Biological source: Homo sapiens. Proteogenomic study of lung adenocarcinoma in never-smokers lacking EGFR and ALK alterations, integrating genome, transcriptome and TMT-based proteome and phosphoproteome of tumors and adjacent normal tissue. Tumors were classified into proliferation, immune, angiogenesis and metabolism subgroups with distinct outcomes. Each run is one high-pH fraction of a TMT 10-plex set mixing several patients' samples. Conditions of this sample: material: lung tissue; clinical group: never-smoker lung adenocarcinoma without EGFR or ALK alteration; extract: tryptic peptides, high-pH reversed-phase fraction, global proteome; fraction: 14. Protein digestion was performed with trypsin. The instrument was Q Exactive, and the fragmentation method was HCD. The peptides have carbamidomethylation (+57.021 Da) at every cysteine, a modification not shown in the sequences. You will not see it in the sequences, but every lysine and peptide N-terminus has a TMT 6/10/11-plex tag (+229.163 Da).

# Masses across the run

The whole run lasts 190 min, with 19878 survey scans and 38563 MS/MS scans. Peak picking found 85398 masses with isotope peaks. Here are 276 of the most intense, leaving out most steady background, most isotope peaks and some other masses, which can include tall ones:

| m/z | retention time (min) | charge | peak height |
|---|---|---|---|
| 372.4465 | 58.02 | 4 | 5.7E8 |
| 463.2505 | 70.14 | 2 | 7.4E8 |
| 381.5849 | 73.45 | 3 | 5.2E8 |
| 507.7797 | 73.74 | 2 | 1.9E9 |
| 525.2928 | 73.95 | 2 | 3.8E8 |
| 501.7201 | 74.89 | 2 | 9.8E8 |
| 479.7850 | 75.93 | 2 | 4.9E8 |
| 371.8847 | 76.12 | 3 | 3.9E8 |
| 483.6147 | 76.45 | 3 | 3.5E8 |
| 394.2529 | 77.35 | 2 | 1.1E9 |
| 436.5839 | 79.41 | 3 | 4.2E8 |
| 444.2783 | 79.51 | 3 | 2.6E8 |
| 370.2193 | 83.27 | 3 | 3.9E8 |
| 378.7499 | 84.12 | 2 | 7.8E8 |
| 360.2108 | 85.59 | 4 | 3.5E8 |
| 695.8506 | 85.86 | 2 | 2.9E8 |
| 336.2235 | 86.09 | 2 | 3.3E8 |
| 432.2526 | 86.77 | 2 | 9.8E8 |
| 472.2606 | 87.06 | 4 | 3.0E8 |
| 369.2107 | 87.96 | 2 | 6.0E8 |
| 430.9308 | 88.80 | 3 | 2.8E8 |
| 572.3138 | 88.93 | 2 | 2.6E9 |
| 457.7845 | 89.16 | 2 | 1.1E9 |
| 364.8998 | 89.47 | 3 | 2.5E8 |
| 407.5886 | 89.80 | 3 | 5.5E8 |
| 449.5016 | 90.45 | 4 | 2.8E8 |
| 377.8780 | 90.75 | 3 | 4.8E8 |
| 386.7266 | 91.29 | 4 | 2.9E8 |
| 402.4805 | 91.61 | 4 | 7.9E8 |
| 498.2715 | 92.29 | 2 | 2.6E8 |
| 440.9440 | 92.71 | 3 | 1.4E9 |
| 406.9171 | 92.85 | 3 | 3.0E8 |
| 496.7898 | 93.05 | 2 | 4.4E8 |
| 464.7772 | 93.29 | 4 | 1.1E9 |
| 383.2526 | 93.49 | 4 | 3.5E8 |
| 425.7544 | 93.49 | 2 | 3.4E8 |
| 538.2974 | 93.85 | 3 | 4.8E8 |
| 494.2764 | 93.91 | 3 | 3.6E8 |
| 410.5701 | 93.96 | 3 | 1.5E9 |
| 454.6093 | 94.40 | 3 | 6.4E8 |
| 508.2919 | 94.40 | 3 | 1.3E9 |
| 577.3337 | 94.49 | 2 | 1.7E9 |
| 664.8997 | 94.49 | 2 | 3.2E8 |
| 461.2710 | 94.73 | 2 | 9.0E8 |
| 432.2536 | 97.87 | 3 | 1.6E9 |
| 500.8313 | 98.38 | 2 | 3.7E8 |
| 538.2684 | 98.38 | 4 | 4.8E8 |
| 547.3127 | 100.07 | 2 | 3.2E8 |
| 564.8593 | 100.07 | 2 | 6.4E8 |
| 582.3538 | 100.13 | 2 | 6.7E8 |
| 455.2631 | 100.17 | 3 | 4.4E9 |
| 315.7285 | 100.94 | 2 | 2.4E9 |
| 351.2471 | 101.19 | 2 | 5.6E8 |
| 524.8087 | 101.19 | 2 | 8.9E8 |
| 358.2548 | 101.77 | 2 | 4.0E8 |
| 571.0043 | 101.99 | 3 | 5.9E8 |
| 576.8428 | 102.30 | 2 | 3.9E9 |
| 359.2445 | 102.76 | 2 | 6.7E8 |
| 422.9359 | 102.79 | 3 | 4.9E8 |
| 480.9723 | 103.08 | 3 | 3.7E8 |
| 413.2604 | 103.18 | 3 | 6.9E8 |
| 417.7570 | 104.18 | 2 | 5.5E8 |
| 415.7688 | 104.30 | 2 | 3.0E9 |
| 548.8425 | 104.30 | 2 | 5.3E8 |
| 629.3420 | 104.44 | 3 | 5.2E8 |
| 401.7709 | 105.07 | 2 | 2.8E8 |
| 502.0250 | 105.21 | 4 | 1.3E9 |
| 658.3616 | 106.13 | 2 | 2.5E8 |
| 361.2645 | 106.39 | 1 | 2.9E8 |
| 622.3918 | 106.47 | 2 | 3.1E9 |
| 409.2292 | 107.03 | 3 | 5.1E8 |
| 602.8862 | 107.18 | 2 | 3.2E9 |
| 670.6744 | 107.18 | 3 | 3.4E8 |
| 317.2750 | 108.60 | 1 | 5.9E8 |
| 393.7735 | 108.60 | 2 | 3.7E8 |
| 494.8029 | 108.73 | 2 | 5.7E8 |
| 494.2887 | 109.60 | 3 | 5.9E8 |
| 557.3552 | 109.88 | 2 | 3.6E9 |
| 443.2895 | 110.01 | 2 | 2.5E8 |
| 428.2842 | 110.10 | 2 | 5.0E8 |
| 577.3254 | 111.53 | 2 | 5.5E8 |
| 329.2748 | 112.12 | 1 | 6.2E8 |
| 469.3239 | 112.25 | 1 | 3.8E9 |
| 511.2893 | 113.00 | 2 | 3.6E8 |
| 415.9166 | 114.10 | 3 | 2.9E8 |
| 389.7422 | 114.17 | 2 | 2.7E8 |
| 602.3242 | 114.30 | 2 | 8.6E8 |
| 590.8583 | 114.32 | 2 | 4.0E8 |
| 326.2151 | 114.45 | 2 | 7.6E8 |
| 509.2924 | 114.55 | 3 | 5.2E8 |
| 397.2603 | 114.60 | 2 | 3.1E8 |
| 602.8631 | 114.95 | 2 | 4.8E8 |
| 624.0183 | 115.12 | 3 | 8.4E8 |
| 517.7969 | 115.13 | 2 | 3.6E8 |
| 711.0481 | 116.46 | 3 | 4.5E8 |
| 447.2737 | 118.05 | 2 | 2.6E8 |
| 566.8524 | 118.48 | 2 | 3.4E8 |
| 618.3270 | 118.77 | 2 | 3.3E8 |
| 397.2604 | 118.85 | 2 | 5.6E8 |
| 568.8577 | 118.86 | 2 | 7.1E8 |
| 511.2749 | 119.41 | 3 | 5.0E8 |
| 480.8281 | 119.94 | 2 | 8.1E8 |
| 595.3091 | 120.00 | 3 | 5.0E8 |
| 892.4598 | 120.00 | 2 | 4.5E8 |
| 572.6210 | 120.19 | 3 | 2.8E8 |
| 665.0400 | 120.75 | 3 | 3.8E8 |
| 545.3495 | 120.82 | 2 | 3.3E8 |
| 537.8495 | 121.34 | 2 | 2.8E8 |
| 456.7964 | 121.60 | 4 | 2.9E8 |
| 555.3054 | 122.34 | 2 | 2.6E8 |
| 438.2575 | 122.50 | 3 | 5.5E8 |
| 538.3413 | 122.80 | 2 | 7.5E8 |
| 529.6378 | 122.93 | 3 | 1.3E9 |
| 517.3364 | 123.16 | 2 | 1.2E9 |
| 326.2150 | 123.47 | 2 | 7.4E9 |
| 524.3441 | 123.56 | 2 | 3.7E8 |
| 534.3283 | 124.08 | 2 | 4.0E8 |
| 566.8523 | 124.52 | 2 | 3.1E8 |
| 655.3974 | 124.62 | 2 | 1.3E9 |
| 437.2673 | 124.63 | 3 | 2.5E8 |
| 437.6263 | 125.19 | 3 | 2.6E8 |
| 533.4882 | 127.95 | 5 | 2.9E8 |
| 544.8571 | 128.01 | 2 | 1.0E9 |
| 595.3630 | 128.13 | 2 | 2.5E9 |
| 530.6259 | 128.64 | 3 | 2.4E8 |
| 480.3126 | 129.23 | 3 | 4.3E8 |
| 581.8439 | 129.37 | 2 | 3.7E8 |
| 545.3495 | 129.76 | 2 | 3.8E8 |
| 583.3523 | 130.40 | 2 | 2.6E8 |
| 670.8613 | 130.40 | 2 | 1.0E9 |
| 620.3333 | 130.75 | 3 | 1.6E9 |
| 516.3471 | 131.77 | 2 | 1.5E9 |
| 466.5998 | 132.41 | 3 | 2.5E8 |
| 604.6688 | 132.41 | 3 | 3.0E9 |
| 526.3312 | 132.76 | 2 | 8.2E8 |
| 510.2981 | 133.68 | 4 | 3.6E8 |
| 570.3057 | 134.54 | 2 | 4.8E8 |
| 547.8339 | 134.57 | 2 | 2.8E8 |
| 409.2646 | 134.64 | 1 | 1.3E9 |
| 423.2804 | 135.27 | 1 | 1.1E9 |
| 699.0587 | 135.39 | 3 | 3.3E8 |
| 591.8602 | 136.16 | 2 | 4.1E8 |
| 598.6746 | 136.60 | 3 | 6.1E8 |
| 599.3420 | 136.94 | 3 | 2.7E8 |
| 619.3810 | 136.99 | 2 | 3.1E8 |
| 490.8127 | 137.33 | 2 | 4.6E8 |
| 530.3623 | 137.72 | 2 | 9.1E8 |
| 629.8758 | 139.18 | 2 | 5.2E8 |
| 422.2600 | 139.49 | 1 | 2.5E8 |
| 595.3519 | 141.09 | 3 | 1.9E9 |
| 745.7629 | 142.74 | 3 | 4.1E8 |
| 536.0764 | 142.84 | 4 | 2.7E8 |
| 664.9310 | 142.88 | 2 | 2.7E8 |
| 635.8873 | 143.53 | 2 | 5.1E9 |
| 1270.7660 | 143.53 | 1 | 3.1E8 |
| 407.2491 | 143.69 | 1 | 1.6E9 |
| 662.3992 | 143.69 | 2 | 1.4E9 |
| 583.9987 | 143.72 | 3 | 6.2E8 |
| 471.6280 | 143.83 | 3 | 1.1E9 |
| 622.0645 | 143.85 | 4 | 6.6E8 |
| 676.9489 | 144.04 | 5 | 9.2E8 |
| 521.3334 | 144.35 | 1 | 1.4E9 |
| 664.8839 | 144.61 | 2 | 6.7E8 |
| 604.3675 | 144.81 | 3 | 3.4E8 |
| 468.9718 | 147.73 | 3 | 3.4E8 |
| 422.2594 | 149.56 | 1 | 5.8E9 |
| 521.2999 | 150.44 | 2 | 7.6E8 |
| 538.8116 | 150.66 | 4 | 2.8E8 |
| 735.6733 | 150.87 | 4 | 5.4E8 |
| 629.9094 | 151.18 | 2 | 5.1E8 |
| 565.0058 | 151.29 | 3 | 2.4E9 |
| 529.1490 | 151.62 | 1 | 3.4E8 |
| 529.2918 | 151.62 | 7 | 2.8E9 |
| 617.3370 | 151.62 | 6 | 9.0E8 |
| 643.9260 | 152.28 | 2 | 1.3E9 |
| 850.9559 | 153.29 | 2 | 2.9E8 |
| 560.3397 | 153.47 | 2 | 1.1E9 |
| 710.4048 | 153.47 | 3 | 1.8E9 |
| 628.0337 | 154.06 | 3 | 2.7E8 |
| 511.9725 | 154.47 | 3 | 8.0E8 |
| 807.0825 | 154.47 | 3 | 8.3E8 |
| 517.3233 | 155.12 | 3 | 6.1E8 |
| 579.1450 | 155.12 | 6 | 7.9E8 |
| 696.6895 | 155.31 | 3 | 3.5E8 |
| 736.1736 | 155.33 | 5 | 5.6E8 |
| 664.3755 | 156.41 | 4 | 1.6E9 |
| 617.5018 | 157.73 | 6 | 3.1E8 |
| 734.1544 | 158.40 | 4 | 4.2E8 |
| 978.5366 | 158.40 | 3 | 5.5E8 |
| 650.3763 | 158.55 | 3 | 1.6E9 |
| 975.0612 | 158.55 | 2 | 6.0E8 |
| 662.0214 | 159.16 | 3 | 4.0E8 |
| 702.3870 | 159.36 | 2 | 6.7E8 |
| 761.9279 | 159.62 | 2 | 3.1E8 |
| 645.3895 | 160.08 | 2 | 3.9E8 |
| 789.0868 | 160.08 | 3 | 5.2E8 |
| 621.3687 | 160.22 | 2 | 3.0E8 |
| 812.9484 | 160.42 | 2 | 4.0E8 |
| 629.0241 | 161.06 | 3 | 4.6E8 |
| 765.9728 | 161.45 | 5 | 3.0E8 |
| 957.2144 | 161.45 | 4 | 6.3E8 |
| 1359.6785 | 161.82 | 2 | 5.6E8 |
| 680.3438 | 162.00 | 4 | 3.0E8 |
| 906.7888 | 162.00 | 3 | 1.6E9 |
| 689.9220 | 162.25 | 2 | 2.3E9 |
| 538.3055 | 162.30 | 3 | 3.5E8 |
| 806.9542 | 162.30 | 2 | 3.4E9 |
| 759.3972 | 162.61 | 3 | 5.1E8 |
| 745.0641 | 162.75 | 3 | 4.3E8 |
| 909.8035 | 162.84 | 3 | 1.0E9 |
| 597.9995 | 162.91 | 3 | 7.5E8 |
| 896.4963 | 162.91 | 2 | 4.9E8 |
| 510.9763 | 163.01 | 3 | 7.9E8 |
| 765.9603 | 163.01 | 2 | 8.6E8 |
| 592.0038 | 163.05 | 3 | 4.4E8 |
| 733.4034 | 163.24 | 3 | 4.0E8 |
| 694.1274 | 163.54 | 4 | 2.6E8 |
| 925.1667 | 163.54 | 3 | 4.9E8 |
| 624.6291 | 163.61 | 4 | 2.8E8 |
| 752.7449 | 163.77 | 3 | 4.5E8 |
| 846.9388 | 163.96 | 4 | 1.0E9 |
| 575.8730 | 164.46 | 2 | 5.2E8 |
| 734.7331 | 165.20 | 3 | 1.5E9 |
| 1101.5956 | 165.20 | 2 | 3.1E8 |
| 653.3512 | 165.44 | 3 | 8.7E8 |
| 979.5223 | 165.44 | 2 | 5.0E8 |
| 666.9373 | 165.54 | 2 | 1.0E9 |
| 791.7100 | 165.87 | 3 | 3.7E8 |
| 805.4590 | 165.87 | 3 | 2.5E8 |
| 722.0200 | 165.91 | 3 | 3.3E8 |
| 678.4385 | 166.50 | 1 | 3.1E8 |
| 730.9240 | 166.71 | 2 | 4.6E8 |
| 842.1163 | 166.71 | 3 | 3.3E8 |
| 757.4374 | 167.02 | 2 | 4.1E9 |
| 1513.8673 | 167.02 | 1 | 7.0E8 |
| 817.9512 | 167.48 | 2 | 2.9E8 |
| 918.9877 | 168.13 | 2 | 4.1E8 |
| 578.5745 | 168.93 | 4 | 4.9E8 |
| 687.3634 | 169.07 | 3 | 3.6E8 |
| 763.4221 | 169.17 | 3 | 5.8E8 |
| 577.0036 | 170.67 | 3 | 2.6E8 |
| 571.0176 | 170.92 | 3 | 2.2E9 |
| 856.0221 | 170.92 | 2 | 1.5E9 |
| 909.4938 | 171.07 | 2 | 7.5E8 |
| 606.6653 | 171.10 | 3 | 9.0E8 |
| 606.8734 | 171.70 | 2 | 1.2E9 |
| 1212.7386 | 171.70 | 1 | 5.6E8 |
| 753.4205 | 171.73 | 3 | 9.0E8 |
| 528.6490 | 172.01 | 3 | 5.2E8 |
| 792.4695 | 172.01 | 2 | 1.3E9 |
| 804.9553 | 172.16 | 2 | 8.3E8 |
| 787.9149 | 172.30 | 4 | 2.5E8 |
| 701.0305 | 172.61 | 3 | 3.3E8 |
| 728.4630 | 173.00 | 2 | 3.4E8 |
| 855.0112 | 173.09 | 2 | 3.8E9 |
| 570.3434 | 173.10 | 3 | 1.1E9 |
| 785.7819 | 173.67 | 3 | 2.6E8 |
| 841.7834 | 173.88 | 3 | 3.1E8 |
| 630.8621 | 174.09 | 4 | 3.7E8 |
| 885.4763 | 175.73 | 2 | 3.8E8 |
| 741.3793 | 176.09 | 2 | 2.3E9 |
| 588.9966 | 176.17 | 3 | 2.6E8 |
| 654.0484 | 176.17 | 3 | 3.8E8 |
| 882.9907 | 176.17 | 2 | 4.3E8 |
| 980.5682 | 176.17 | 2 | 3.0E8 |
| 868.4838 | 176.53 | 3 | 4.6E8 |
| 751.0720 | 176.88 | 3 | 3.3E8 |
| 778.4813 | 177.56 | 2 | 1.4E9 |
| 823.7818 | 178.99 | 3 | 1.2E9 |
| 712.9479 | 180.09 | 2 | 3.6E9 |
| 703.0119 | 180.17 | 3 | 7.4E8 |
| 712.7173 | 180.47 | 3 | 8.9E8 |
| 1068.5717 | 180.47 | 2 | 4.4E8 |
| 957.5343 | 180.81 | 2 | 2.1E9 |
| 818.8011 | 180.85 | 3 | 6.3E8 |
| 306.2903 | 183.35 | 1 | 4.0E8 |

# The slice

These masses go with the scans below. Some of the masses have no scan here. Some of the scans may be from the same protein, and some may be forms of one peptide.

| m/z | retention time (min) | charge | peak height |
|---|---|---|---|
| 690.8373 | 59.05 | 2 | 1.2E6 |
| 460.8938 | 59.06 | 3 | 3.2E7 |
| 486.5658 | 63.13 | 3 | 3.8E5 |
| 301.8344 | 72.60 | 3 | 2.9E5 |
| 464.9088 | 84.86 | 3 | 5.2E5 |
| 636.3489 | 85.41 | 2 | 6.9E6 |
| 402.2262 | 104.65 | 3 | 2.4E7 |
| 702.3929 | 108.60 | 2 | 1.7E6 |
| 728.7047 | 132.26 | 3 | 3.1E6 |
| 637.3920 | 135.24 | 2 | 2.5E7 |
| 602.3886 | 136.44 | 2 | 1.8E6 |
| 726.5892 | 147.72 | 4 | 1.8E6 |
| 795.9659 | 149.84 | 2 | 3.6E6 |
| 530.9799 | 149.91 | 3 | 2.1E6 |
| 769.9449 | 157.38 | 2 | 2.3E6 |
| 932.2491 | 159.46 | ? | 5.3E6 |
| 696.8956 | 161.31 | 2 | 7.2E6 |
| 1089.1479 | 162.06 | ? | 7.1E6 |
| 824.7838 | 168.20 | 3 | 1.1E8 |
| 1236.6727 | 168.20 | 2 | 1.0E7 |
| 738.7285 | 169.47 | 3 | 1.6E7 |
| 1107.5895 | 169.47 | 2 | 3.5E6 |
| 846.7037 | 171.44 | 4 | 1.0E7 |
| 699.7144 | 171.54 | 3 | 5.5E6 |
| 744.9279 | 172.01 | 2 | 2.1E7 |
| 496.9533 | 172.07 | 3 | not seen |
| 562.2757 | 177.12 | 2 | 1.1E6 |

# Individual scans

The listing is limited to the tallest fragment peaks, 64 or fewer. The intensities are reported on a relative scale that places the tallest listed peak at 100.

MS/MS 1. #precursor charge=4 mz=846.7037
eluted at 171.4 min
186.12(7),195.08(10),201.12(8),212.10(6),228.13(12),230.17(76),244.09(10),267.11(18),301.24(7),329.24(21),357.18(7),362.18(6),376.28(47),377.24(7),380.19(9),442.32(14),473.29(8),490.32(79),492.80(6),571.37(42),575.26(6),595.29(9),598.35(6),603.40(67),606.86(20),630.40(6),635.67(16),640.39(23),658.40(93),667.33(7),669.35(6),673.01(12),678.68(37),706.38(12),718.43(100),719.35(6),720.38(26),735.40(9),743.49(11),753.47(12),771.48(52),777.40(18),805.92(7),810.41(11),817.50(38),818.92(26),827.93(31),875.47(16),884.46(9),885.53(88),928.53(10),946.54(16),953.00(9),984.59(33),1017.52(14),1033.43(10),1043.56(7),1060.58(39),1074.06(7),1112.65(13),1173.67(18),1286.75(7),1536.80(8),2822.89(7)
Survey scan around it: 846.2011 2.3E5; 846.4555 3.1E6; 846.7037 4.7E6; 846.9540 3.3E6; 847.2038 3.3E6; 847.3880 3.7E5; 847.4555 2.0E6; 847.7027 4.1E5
Interpreted peaks: 201.12 int. SI; 228.13 int. IN; 230.17 tag ion; 244.09 int. EN; 267.11 int. HE; 301.24 a1; 329.24 b1; 357.18 int. LNE; 362.18 int. LHE-18; 376.28 y1; 380.19 int. LHE; 442.32 b2; 473.29 y2-17; 490.32 y2; 571.37 b3; 603.40 y3; 630.40 a4; 640.39 b4-18; 658.40 b4; 718.43 y4; 743.49 a5; 753.47 b5-18; 771.48 b5; 817.50 y5; 885.53 b6; 928.53 y6-18; 946.54 y6; 984.59 b7; 1043.56 y7-17; 1060.58 y7; 1112.65 b8; 1173.67 y8; 1286.75 y9
Peptide call: VLESINVQM[Oxidation]DENTLHEILNEVDLNK (confidence 99%)

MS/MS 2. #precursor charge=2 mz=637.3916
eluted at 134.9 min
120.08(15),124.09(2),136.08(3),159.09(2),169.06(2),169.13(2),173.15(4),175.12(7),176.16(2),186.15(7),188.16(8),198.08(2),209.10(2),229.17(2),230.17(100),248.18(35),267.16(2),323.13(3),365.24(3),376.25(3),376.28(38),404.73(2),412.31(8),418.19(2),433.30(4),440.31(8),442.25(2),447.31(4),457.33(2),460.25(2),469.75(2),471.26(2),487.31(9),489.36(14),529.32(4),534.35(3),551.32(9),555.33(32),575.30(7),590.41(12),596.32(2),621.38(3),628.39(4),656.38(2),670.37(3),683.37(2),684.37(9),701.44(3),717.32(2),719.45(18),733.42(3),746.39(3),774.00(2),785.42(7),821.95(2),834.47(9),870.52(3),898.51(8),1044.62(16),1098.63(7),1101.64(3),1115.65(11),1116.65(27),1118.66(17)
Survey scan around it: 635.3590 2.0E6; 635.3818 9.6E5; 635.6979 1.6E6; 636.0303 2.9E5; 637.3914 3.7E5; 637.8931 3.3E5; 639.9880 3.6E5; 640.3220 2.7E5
Interpreted peaks: 230.17 tag ion; 376.28 y1; 412.31 a2; 440.31 b2; 489.36 y2; 555.33 b3; 590.41 y3; 628.39 parent-18^2+; 656.38 a4; 684.37 b4; 701.44 y4-18; 719.45 y4; 785.42 b5; 834.47 y5; 870.52 a6; 898.51 b6
Peptide call: PLDETLK (confidence 98%)

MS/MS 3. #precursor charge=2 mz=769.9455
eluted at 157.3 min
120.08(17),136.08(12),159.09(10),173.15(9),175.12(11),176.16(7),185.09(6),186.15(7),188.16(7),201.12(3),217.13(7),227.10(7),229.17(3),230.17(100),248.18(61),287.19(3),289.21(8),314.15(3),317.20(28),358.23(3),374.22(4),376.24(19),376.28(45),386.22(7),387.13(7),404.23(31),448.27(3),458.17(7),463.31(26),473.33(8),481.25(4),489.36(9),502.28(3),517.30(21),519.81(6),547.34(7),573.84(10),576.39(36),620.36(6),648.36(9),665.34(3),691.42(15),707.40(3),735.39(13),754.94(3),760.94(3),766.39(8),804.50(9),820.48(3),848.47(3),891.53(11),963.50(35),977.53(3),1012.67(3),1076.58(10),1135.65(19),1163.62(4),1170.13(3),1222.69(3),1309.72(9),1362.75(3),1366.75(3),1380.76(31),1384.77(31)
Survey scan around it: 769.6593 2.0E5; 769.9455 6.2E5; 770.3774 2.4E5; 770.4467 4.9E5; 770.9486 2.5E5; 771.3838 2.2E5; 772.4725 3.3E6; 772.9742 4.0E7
Interpreted peaks: 120.08 Imm-F; 185.09 int. SP; 201.12 int. SL; 230.17 tag ion; 289.21 a1; 317.20 b1; 376.24 a2; 376.28 y1; 386.22 b2-18; 404.23 b2; 463.31 y2; 519.81 y7^2+; 576.39 y3; 620.36 a4; 648.36 b4; 691.42 y4; 707.40 a5; 735.39 b5; 760.94 parent-18^2+; 804.50 y5; 820.48 a6; 848.47 b6; 891.53 y6; 963.50 b7; 1076.58 b8; 1135.65 y8; 1163.62 b9; 1222.69 y9
Peptide call: SSPFSLDLSK (confidence 99%)

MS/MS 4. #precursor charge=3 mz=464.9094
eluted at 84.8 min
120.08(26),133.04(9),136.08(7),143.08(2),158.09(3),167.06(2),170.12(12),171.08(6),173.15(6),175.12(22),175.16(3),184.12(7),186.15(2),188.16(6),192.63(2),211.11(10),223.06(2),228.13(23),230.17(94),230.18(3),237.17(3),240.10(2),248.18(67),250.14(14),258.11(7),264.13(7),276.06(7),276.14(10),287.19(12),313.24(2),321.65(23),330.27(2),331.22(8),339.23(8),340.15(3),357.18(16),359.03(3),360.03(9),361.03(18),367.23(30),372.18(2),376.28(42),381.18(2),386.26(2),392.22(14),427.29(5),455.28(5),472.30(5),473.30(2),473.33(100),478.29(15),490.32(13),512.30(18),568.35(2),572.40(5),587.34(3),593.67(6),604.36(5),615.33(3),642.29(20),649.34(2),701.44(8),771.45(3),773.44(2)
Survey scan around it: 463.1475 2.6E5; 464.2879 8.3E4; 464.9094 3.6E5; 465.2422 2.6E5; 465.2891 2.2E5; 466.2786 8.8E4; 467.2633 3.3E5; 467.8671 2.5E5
Interpreted peaks: 120.08 Imm-F; 133.04 Imm-C(cam); 184.12 b1^2+; 230.17 tag ion; 264.13 b2^2+; 321.65 b3^2+; 339.23 a1; 367.23 b1; 376.28 y1; 473.30 y2-17; 490.32 y2; 587.34 y3-17; 604.36 y3; 642.29 b3
Peptide call: HCDFNNK (confidence 98%)

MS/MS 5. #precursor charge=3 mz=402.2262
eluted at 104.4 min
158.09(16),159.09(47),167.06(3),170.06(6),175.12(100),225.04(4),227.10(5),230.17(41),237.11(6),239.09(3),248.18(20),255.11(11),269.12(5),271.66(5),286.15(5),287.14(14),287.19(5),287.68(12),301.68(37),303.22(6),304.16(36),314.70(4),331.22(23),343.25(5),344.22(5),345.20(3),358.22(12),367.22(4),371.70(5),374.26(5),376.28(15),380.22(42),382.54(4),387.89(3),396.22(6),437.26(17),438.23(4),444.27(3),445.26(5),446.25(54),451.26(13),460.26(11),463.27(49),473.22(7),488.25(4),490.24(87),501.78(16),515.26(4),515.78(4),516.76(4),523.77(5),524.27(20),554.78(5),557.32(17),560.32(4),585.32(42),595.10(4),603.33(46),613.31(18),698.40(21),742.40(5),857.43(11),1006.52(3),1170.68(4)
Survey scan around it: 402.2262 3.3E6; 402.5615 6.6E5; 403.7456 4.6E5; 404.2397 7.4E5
Interpreted peaks: 158.09 y1-17; 159.09 Imm-W; 175.12 y1; 230.17 tag ion; 237.11 y3-17^2+; 286.15 y2-18; 287.14 y2-17; 301.68 b3^2+; 303.22 a1; 304.16 y2; 331.22 b1; 358.22 b4^2+; 371.70 y5-17^2+; 380.22 y5^2+; 396.22 parent-18^3+; 446.25 b2; 451.26 b5^2+; 473.22 y3-17; 490.24 y3; 515.78 b6^2+; 585.32 b3-17; 603.33 y4; 698.40 b4-17; 742.40 y5-17; 857.43 y6-17
Peptide call: TDRLWER (confidence 99%)

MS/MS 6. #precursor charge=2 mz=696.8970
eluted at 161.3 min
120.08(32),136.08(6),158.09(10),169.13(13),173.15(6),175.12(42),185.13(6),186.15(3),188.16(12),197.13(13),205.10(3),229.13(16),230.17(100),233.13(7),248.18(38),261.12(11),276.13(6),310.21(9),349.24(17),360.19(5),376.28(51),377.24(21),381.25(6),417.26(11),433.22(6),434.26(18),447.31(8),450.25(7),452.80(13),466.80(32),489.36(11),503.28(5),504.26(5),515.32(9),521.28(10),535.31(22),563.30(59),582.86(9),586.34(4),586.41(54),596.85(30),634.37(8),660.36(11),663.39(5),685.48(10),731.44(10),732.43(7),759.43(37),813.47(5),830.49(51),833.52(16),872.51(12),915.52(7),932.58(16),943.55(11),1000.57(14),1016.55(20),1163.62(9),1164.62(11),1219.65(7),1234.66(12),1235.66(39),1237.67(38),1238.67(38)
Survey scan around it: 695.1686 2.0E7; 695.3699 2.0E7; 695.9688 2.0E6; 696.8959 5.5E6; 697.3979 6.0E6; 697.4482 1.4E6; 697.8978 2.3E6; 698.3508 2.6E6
Interpreted peaks: 120.08 Imm-F; 158.09 y1-17; 175.12 y1; 229.13 y2-17; 230.17 tag ion; 276.13 int. AGF; 310.21 int. PVL; 349.24 a1; 377.24 b1; 381.25 int. PVLA; 433.22 y4-17; 434.26 b2; 450.25 y4; 504.26 y5-17; 521.28 y5; 535.31 a3; 563.30 b3; 634.37 y6; 660.36 b4; 759.43 b5; 813.47 y8-17; 830.49 y8; 872.51 b6; 943.55 b7; 1000.57 b8; 1016.55 y10
Peptide call: FGEPVLAGFAR (confidence 99%)

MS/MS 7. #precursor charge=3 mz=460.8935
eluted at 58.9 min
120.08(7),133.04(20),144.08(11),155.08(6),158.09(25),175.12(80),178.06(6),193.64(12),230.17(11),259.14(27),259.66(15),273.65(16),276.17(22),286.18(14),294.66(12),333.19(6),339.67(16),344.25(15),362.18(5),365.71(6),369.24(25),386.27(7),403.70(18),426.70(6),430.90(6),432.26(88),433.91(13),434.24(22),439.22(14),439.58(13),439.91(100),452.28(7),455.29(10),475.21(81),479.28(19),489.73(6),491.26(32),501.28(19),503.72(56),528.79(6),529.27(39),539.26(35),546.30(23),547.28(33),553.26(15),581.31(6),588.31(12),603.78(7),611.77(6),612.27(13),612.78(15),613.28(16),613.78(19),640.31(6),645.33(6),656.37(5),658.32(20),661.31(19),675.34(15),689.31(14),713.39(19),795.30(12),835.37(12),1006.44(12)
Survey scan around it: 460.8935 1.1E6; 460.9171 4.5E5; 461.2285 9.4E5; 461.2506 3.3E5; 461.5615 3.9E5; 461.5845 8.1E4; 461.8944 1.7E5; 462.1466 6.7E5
Interpreted peaks: 133.04 Imm-C(cam); 158.09 y1-17; 175.12 y1; 193.64 b1^2+; 230.17 tag ion; 259.14 y2-17; 273.65 b2^2+; 276.17 y2; 386.27 b1; 432.26 y4; 475.21 b5^2+; 503.72 b6^2+; 529.27 b2-17; 546.30 b2; 547.28 y5; 553.26 b7^2+; 603.78 b8^2+; 658.32 y6-17; 675.34 y6; 689.31 b3-17; 835.37 y7; 1006.44 b6
Peptide call: RCCQDGVTR (confidence 99%)

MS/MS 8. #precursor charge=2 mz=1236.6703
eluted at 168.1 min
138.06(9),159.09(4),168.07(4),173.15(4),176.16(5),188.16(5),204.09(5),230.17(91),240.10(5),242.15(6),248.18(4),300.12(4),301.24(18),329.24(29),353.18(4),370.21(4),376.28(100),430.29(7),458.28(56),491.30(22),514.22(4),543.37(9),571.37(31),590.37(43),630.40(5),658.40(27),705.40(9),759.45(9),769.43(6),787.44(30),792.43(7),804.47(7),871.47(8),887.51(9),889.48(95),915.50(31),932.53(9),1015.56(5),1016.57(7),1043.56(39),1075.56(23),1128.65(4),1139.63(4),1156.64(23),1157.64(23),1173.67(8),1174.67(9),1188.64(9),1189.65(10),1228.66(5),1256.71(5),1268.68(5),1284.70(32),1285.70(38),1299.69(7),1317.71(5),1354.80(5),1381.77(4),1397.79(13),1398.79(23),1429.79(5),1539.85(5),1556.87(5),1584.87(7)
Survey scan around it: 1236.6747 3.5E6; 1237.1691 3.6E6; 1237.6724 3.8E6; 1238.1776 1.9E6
Interpreted peaks: 159.09 Imm-W; 230.17 tag ion; 242.15 int. QL; 300.12 int. PSD; 301.24 a1; 329.24 b1; 370.21 int. QQL; 376.28 y1; 430.29 a2; 458.28 b2; 491.30 y2; 514.22 int. PSDVD; 543.37 a3; 571.37 b3; 590.37 y3; 630.40 a4; 658.40 b4; 705.40 y4; 759.45 a5; 769.43 b5-18; 787.44 b5; 792.43 y5; 871.47 y6-18; 887.51 a6; 889.48 y6; 915.50 b6; 1015.56 a7; 1043.56 b7; 1075.56 y7; 1128.65 a8; 1156.64 b8; 1157.64 b8 M+1; 1188.64 y8; 1189.65 y8 M+1; 1256.71 a9; 1284.70 b9; 1285.70 b9 M+1; 1299.69 y9-17; 1397.79 b10; 1429.79 y10
Peptide call: VELSEQQLQLWPSDVDK (confidence 99%)

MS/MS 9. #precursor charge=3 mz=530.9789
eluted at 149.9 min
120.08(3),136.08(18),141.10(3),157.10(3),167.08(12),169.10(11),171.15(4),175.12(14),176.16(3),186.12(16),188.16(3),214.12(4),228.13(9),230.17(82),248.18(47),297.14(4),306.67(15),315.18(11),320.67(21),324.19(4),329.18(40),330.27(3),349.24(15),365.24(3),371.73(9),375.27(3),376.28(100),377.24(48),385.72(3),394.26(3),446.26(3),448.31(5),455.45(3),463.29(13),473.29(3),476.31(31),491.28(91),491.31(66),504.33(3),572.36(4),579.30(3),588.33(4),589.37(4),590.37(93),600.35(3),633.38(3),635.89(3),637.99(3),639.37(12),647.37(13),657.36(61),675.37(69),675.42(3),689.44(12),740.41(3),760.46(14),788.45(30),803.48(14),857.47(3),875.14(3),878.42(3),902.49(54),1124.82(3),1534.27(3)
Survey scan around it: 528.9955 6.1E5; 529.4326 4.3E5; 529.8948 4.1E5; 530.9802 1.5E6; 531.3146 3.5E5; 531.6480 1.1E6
Interpreted peaks: 120.08 Imm-F; 186.12 int. NV-28; 214.12 int. NV; 228.13 int. LN; 230.17 tag ion; 349.24 a1; 376.28 y1; 377.24 b1; 463.29 a2; 473.29 y2-18; 491.28 b2; 491.31 y2; 572.36 y3-18; 588.33 b3; 590.37 y3; 647.37 a4; 657.36 b4-18; 675.37 b4; 689.44 y4; 760.46 a5; 788.45 b5; 803.48 y5; 902.49 b6
Peptide call: FNPSLNVVDK (confidence 99%)

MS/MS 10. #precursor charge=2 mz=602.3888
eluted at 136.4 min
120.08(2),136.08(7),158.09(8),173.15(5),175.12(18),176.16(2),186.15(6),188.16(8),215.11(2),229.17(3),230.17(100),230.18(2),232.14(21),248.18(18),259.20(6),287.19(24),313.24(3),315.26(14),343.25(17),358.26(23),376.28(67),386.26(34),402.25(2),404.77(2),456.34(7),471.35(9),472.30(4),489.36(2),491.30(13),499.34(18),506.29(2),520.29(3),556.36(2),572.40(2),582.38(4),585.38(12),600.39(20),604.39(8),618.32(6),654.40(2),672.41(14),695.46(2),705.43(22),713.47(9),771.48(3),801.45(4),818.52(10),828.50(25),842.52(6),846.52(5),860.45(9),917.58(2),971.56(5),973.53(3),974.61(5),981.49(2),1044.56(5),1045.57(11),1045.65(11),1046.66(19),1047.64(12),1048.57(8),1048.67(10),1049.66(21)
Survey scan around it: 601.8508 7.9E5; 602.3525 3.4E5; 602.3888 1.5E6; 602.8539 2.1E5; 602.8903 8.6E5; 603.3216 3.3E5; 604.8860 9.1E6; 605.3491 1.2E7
Interpreted peaks: 230.17 tag ion; 259.20 a1; 287.19 b1; 358.26 a2; 376.28 y1; 386.26 b2; 471.35 a3; 491.30 y2; 499.34 b3; 572.40 a4; 582.38 b4-18; 600.39 b4; 604.39 y3; 695.46 b5-18; 705.43 y4; 713.47 b5; 818.52 y5; 828.50 b6; 917.58 y6
Peptide call: GVITLDK (confidence 99%)

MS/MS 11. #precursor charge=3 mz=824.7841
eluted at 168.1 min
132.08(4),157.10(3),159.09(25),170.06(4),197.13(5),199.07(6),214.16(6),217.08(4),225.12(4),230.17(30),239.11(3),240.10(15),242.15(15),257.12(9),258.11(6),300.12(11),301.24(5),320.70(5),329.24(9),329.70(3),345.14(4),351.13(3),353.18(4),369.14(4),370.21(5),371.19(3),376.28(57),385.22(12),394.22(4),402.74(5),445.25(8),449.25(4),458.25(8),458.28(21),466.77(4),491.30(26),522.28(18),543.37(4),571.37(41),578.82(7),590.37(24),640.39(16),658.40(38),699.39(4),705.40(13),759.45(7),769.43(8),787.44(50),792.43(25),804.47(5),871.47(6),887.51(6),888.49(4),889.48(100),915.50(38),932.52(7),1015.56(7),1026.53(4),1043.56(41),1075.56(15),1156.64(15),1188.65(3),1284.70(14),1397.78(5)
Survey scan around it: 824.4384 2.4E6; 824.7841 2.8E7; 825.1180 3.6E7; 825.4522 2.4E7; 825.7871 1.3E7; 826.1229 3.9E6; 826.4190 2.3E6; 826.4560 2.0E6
The same neutral mass as scan 8, at another charge and at about the same time. The peaks in common include that scan's y1, y2, y3, y4, y5, y6, y7 and y8.
Interpreted peaks: 159.09 Imm-W; 199.07 int. SE-18; 214.16 int. QL-28; 217.08 int. SE; 230.17 tag ion; 240.10 int. EQ-18; 242.15 int. QL; 257.12 int. QQ; 258.11 int. EQ; 300.12 int. PSD; 301.24 a1; 329.24 b1; 345.14 int. SEQ; 370.21 int. QQL; 376.28 y1; 445.25 y6^2+; 458.28 b2; 491.30 y2; 543.37 a3; 571.37 b3; 590.37 y3; 640.39 b4-18; 658.40 b4; 705.40 y4; 759.45 a5; 769.43 b5-18; 787.44 b5; 792.43 y5; 871.47 y6-18; 887.51 a6; 889.48 y6; 915.50 b6; 1015.56 a7; 1026.53 b7-17; 1043.56 b7; 1075.56 y7; 1156.64 b8; 1188.65 y8; 1284.70 b9; 1397.78 b10
Peptide call: VELSEQQLQLWPSDVDK (confidence 99%)

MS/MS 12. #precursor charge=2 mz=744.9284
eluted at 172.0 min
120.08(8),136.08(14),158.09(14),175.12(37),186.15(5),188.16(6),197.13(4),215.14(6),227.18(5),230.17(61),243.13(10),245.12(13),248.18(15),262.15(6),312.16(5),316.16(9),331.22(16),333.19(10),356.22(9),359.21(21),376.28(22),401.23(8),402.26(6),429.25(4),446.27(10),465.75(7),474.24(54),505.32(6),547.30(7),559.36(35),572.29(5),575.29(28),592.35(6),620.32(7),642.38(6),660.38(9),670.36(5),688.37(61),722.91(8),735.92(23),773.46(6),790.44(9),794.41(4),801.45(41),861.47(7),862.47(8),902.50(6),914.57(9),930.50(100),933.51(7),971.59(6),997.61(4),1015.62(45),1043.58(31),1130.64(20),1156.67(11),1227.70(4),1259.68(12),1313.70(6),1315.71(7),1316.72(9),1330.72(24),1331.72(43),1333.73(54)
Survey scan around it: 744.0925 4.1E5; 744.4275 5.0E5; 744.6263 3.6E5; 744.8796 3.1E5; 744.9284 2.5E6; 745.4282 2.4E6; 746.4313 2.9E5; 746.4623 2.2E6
Interpreted peaks: 158.09 y1-17; 175.12 y1; 197.13 int. TL-18; 215.14 int. TL; 227.18 int. LI; 230.17 tag ion; 243.13 int. IE; 245.12 y2-17; 262.15 y2; 316.16 y3-17; 331.22 a1; 333.19 y3; 356.22 int. LIE; 359.21 b1; 429.25 y4-17; 446.27 y4; 474.24 b2; 547.30 a3; 559.36 y5; 575.29 b3; 660.38 a4; 670.36 b4-18; 688.37 b4; 735.92 parent-18^2+; 773.46 a5; 801.45 b5; 902.50 a6; 914.57 y8; 930.50 b6; 997.61 y9-18; 1015.62 y9; 1043.58 b7; 1130.64 y10; 1156.67 b8; 1227.70 b9
Peptide call: EDTLIEILASR (confidence 99%)

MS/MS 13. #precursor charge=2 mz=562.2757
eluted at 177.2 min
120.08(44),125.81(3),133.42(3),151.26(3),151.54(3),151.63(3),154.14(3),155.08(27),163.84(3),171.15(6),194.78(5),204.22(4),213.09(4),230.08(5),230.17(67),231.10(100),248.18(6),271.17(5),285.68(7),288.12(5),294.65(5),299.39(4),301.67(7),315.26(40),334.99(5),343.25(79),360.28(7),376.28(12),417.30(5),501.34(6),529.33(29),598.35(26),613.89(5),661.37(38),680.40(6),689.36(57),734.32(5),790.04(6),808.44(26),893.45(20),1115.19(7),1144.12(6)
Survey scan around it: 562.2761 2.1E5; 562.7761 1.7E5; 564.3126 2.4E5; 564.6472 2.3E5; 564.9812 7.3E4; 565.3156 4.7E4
Interpreted peaks: 120.08 Imm-F; 155.08 int. GP; 213.09 y2-18; 230.17 tag ion; 231.10 y2; 288.12 y3; 315.26 a1; 343.25 b1; 501.34 a2; 529.33 b2; 661.37 a3; 689.36 b3; 893.45 b5
Peptide call: IWCFGPD (confidence 90%)

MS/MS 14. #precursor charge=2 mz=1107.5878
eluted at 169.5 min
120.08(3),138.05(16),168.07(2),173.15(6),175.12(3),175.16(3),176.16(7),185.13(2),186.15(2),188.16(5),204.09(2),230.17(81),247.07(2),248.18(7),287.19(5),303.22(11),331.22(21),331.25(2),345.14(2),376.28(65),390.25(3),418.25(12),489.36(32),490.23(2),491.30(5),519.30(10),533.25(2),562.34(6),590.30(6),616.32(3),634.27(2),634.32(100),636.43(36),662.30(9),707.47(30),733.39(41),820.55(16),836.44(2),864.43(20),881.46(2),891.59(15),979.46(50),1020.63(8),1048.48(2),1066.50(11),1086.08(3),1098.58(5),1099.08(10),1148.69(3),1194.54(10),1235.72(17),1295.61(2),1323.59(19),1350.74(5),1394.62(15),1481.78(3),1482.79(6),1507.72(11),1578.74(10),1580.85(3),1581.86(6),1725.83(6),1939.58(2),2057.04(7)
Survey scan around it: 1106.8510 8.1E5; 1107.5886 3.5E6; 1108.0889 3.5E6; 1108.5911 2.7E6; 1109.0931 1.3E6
Interpreted peaks: 120.08 Imm-F; 185.13 int. AL; 230.17 tag ion; 247.07 int. MD; 303.22 a1; 331.22 b1; 345.14 int. SQE; 376.28 y1; 390.25 a2; 418.25 b2; 489.36 y2; 491.30 a3; 519.30 b3; 616.32 b4-18; 634.32 b4; 636.43 y3; 707.47 y4; 733.39 b5; 820.55 y5; 836.44 a6; 864.43 b6; 891.59 y6; 979.46 b7; 1020.63 y7; 1048.48 b8-18; 1066.50 b8; 1098.58 parent-18^2+; 1099.08 parent-17^2+; 1148.69 y8; 1194.54 b9; 1235.72 y9; 1323.59 b10; 1350.74 y10; 1394.62 b11; 1481.78 y11; 1507.72 b12; 1578.74 b13; 1580.85 y12; 1725.83 b14
Peptide call: TSTDVMDSQEALAFLK (confidence 99%)

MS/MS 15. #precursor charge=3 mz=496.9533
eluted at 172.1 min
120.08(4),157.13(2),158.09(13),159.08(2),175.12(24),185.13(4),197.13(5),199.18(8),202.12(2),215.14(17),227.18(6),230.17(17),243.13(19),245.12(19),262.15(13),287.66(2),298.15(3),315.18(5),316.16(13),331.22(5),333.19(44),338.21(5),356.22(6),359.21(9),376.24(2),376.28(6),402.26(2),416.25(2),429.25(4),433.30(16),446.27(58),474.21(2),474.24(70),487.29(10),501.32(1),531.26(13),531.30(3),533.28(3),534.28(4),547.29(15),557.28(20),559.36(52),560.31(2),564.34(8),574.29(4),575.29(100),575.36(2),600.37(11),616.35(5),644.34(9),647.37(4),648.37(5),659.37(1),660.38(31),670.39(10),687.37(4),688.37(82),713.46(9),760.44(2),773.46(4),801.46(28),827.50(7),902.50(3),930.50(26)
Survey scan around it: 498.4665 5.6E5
The same neutral mass as scan 12, at another charge and at about the same time. Shared peaks include that scan's b4, b5, b6, y1, y2, y3, y4 and y5.
Interpreted peaks: 157.13 int. LA-28; 158.09 y1-17; 159.08 int. AS; 175.12 y1; 185.13 int. LA; 197.13 int. TL-18; 199.18 int. LI-28; 215.14 int. TL; 227.18 int. LI; 230.17 tag ion; 243.13 int. IE; 245.12 y2-17; 262.15 y2; 315.18 y3-18; 316.16 y3-17; 331.22 a1; 333.19 y3; 338.21 int. LIE-18; 356.22 int. LIE; 359.21 b1; 429.25 y4-17; 446.27 y4; 474.24 b2; 547.29 a3; 557.28 b3-18; 559.36 y5; 575.29 b3; 660.38 a4; 670.39 y6-18; 688.37 b4; 773.46 a5; 801.46 b5; 902.50 a6; 930.50 b6
Peptide call: EDTLIEILASR (confidence 99%)

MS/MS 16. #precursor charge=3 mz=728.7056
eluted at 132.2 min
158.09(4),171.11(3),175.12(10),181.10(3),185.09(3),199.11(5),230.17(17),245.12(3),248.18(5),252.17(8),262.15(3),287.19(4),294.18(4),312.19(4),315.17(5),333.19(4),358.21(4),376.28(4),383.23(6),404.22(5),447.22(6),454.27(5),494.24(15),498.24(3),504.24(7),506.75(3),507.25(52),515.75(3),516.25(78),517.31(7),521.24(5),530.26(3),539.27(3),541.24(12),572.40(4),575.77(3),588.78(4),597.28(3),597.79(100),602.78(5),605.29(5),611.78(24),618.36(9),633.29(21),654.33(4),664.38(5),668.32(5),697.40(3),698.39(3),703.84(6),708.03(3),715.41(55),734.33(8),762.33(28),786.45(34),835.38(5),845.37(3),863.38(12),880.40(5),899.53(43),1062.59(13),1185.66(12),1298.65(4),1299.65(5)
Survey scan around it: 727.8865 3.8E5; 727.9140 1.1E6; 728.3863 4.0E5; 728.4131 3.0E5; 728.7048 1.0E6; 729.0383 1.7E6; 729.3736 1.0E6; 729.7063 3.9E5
Interpreted peaks: 158.09 y1-17; 175.12 y1; 230.17 tag ion; 245.12 y2-17; 262.15 y2; 287.19 b1; 294.18 int. PTL-18; 312.19 int. PTL; 333.19 y3; 358.21 y7^2+; 383.23 int. LAPT; 404.22 y4; 447.22 b2; 454.27 int. PTLAA; 504.24 b3; 517.31 y5; 605.29 a4; 618.36 y6; 633.29 b4; 697.40 y7-18; 698.39 y7-17; 715.41 y7; 786.45 y8; 845.37 b6-17; 899.53 y9; 1062.59 y10
Peptide call: GCGEQTM[Oxidation]IYLAPTLAASR (confidence 98%)

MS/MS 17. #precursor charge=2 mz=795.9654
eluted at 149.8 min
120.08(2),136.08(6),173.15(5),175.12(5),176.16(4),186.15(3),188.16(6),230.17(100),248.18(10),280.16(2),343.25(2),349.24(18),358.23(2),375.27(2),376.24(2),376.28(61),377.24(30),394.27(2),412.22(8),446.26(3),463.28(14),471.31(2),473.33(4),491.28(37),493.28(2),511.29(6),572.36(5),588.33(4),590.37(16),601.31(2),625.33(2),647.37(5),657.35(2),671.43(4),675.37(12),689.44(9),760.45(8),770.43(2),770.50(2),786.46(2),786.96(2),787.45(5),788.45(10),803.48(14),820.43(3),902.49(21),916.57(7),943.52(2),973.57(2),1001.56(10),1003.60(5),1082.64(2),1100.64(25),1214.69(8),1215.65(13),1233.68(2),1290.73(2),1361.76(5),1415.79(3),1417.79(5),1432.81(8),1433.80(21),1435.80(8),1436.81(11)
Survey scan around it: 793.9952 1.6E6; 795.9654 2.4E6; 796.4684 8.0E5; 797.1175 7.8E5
The same neutral mass as scan 9, in a different charge state and at about the same time. Recurring here: that scan's b3, b4, b5, b6, y1, y3, y4 and y5.
Interpreted peaks: 120.08 Imm-F; 230.17 tag ion; 349.24 a1; 376.28 y1; 377.24 b1; 412.22 int. NPSL; 463.28 a2; 491.28 b2; 511.29 int. PSLNV; 572.36 y3-18; 588.33 b3; 590.37 y3; 647.37 a4; 657.35 b4-18; 671.43 y4-18; 675.37 b4; 689.44 y4; 760.45 a5; 770.43 b5-18; 786.46 y5-17; 786.96 parent-18^2+; 787.45 parent-17^2+; 788.45 b5; 803.48 y5; 902.49 b6; 916.57 y6; 973.57 a7; 1001.56 b7; 1003.60 y7; 1214.69 y9; 1215.65 b9
Peptide call: FNPSLNVVDK (confidence 99%)

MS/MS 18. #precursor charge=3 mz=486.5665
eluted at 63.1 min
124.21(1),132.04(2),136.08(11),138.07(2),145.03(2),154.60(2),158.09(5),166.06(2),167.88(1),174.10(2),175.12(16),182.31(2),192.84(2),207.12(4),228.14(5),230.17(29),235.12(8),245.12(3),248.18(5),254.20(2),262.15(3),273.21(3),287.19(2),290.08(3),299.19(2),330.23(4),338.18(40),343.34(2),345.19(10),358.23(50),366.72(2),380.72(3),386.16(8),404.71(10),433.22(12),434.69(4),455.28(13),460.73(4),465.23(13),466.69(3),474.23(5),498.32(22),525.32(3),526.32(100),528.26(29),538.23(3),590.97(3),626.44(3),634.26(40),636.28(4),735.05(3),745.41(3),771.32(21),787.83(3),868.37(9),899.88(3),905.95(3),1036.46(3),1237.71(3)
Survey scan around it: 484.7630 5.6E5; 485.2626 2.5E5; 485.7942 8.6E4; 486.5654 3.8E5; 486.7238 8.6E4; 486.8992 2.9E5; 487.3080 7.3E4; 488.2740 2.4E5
Interpreted peaks: 158.09 y1-17; 175.12 y1; 230.17 tag ion; 245.12 y2-17; 262.15 y2; 287.19 b1; 330.23 a2; 345.19 y3-64; 358.23 b2; 380.72 b6^2+; 434.69 y7-64^2+; 455.28 b3; 460.73 b7^2+; 465.23 parent-64^3+; 466.69 y7^2+; 474.23 y4-64; 498.32 a4; 526.32 b4; 538.23 y4; 634.26 y5-64; 771.32 y6-64; 868.37 y7-64; 1036.46 y9-64
Peptide call: GAPAPHCEM[Oxidation]SR (confidence 99%)

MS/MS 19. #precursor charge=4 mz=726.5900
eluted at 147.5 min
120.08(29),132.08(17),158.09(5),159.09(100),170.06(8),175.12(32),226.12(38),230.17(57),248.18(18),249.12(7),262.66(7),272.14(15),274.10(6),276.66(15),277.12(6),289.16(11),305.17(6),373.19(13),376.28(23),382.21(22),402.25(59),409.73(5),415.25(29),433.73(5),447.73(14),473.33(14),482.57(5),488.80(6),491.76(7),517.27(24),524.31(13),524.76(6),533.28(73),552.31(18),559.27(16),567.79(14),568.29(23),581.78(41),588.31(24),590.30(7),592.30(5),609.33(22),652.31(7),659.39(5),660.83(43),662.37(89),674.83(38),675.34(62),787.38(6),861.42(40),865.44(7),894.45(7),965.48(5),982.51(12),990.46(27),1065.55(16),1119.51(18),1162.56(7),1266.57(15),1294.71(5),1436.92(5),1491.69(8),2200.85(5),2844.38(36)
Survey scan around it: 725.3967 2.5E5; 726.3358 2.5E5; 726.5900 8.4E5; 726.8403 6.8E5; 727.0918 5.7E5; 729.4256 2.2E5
Interpreted peaks: 120.08 Imm-F; 158.09 y1-17; 159.09 Imm-W; 175.12 y1; 226.12 int. PQ; 230.17 tag ion; 249.12 int. FE-28; 272.14 y2-17; 274.10 int. SAD; 276.66 b3^2+; 277.12 int. FE; 289.16 y2; 305.17 b4^2+; 373.19 int. PQF; 382.21 b6^2+; 402.25 y3; 415.25 b2; 447.73 b7^2+; 517.27 y4; 524.31 a3; 552.31 b3; 588.31 y5; 609.33 b4; 675.34 y6; 861.42 y7; 894.45 b7; 965.48 b8; 990.46 y8; 1119.51 y9; 1162.56 b10-64; 1266.57 y10; 1491.69 y12
Peptide call: ANHGPGMAM[Oxidation]NWPQFEEWSADLNR (confidence 90%)

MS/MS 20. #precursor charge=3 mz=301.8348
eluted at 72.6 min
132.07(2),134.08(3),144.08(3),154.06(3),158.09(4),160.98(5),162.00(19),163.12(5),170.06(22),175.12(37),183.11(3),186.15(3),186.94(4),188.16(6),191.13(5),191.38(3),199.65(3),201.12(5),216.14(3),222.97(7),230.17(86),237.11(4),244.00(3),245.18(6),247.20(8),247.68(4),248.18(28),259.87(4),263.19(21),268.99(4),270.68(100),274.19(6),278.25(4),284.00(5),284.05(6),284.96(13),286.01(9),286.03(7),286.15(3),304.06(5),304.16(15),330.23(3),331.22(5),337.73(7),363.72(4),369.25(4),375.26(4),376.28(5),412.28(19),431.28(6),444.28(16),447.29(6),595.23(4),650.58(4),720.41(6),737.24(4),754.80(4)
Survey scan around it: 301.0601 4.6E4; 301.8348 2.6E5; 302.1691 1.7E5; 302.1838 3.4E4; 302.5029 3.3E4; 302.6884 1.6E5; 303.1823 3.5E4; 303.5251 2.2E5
Interpreted peaks: none made
Peptide call: unknown

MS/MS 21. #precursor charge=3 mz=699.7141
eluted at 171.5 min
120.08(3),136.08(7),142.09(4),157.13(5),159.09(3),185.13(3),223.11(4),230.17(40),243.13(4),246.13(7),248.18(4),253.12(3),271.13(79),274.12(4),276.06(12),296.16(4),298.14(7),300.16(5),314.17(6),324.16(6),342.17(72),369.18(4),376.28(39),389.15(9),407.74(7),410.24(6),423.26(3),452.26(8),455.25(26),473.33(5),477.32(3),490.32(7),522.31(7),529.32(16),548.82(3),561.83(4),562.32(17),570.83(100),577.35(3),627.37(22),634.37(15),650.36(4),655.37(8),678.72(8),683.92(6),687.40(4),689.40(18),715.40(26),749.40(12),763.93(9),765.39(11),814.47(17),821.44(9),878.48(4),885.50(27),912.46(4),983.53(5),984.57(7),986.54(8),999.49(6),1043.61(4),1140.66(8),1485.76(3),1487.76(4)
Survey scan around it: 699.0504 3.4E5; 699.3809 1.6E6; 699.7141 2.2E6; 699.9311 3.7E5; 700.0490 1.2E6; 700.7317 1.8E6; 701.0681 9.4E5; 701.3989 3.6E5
Interpreted peaks: 136.08 Imm-Y; 159.09 Imm-W; 230.17 tag ion; 376.28 y1; 490.32 y2; 529.32 b3; 577.35 y3; 634.37 y4; 687.40 a4; 715.40 b4; 749.40 y5; 814.47 b5; 885.50 b6; 912.46 y6; 984.57 b7; 999.49 y7
Peptide call: GLEWVAVISYDGSNK picked at isotope +1 (confidence 90%)

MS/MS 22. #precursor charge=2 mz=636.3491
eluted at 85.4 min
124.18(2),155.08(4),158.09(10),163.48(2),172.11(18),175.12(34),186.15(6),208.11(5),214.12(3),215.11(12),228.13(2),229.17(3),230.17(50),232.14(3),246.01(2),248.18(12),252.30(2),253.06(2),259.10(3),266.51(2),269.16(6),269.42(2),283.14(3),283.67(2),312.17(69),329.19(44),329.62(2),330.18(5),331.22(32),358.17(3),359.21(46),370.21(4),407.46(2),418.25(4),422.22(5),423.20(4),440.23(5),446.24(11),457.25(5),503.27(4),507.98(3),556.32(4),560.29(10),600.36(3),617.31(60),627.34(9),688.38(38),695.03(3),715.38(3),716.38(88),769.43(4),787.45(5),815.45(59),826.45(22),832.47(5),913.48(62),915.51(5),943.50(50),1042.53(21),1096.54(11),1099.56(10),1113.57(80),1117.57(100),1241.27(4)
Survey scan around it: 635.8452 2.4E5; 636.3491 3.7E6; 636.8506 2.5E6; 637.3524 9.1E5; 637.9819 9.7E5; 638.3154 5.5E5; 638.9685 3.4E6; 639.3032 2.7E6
Interpreted peaks: 155.08 int. PG; 158.09 y1-17; 175.12 y1; 214.12 int. GGV; 215.11 y2-17; 228.13 int. VQ; 230.17 tag ion; 232.14 y2; 259.10 int. SGGG; 283.14 int. QPG; 312.17 y3-17; 329.19 y3; 331.22 a1; 359.21 b1; 418.25 a2; 440.23 y4-17; 446.24 b2; 457.25 y4; 503.27 b3; 556.32 y5; 560.29 b4; 617.31 b5; 627.34 parent-18^2+; 688.38 a6; 716.38 b6; 769.43 y8; 787.45 a7; 815.45 b7; 826.45 y9; 913.48 y10; 915.51 a8; 943.50 b8
Peptide call: ESGGGVVQPGR (confidence 99%)

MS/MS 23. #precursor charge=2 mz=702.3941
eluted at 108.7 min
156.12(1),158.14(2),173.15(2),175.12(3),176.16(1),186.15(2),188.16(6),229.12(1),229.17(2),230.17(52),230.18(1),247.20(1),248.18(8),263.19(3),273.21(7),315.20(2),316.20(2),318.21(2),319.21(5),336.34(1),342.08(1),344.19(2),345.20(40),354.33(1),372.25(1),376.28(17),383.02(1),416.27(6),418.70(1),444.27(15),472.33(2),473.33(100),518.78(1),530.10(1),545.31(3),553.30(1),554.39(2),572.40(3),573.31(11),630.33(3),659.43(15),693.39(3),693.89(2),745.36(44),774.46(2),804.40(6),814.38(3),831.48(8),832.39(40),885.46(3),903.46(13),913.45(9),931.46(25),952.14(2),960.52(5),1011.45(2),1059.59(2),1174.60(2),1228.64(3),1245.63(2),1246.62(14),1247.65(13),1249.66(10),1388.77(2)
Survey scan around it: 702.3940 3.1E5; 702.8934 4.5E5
Interpreted peaks: 229.12 int. VE; 230.17 tag ion; 345.20 b1; 376.28 y1; 416.27 a2; 444.27 b2; 473.33 y2; 545.31 a3; 554.39 y3-18; 572.40 y3; 573.31 b3; 630.33 b4; 659.43 y4; 693.39 parent-18^2+; 693.89 parent-17^2+; 745.36 b5; 774.46 y5; 804.40 a6; 814.38 b6-18; 831.48 y6; 832.39 b6; 903.46 a7; 913.45 b7-18; 931.46 b7; 960.52 y7; 1059.59 y8
Peptide call: DVEGDSVPK (confidence 99%)

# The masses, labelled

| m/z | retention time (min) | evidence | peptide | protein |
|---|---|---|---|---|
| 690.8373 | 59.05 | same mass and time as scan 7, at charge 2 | RCCQDGVTR | C4A (or a close relative) |
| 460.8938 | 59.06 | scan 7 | RCCQDGVTR | C4A (or a close relative) |
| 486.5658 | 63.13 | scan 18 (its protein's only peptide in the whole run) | GAPAPHCEM[Oxidation]SR | TAPBP (rests on one peptide) |
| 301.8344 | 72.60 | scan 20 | unassigned | - |
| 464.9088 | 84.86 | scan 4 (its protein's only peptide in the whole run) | HCDFNNK | ZNF462 (rests on one peptide) |
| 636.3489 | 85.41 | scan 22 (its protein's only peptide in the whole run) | ESGGGVVQPGR | IGHV3-30-3 (or a close relative) (rests on one peptide) |
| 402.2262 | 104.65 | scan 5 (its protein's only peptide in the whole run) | TDRLWER | DDX1 (rests on one peptide) |
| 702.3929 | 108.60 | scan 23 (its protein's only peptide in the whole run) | DVEGDSVPK | HEATR5A (rests on one peptide) |
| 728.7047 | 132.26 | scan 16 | GCGEQTM[Oxidation]IYLAPTLAASR | C4A (or a close relative) |
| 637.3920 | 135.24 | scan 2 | PLDETLK | ANXA1 |
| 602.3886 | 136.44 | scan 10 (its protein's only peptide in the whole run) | GVITLDK | FAM120B (rests on one peptide) |
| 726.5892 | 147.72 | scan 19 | ANHGPGMAM[Oxidation]NWPQFEEWSADLNR | PACSIN2 |
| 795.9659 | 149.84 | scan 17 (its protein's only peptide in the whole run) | FNPSLNVVDK | ZDHHC13 (rests on one peptide) |
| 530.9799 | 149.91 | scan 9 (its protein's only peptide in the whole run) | FNPSLNVVDK | ZDHHC13 (rests on one peptide) |
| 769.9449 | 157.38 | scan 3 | SSPFSLDLSK | C4A (or a close relative) |
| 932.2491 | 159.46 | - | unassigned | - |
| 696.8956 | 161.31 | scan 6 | FGEPVLAGFAR | PFAS |
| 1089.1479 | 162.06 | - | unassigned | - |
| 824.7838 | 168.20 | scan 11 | VELSEQQLQLWPSDVDK | CNP |
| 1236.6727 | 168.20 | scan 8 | VELSEQQLQLWPSDVDK | CNP |
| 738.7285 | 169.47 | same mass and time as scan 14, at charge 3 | TSTDVMDSQEALAFLK | SLFN5 |
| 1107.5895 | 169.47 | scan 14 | TSTDVMDSQEALAFLK | SLFN5 |
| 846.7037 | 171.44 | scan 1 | VLESINVQM[Oxidation]DENTLHEILNEVDLNK | GPD2 |
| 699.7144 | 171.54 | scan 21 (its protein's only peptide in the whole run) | GLEWVAVISYDGSNK picked at isotope +1 | IGHV3-30-3 (or a close relative) (rests on one peptide) |
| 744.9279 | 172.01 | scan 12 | EDTLIEILASR | ANXA1 |
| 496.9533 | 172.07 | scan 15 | EDTLIEILASR | ANXA1 |
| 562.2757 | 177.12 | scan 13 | IWCFGPD | EEF2 |

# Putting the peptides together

- Scans 2, 12 and 15: 2 peptides of Annexin A1 (ANXA1, P04083). These scans cover residues 91-97 and 134-144 of its 346 residues.
- Scans 3, 7 and 16: 3 peptides of Complement C4-A (C4A, P0C0L4). These scans cover residues 364-373, 701-709 and 1009-1026 of its 1744 residues. Each could also come from a close relative.
- Scans 21 and 22: 2 peptides of Immunoglobulin heavy variable 3-30-3 (IGHV3-30-3, P0DP02). These scans cover residues 25-35 and 63-77 of its 117 residues. Each could also come from a close relative.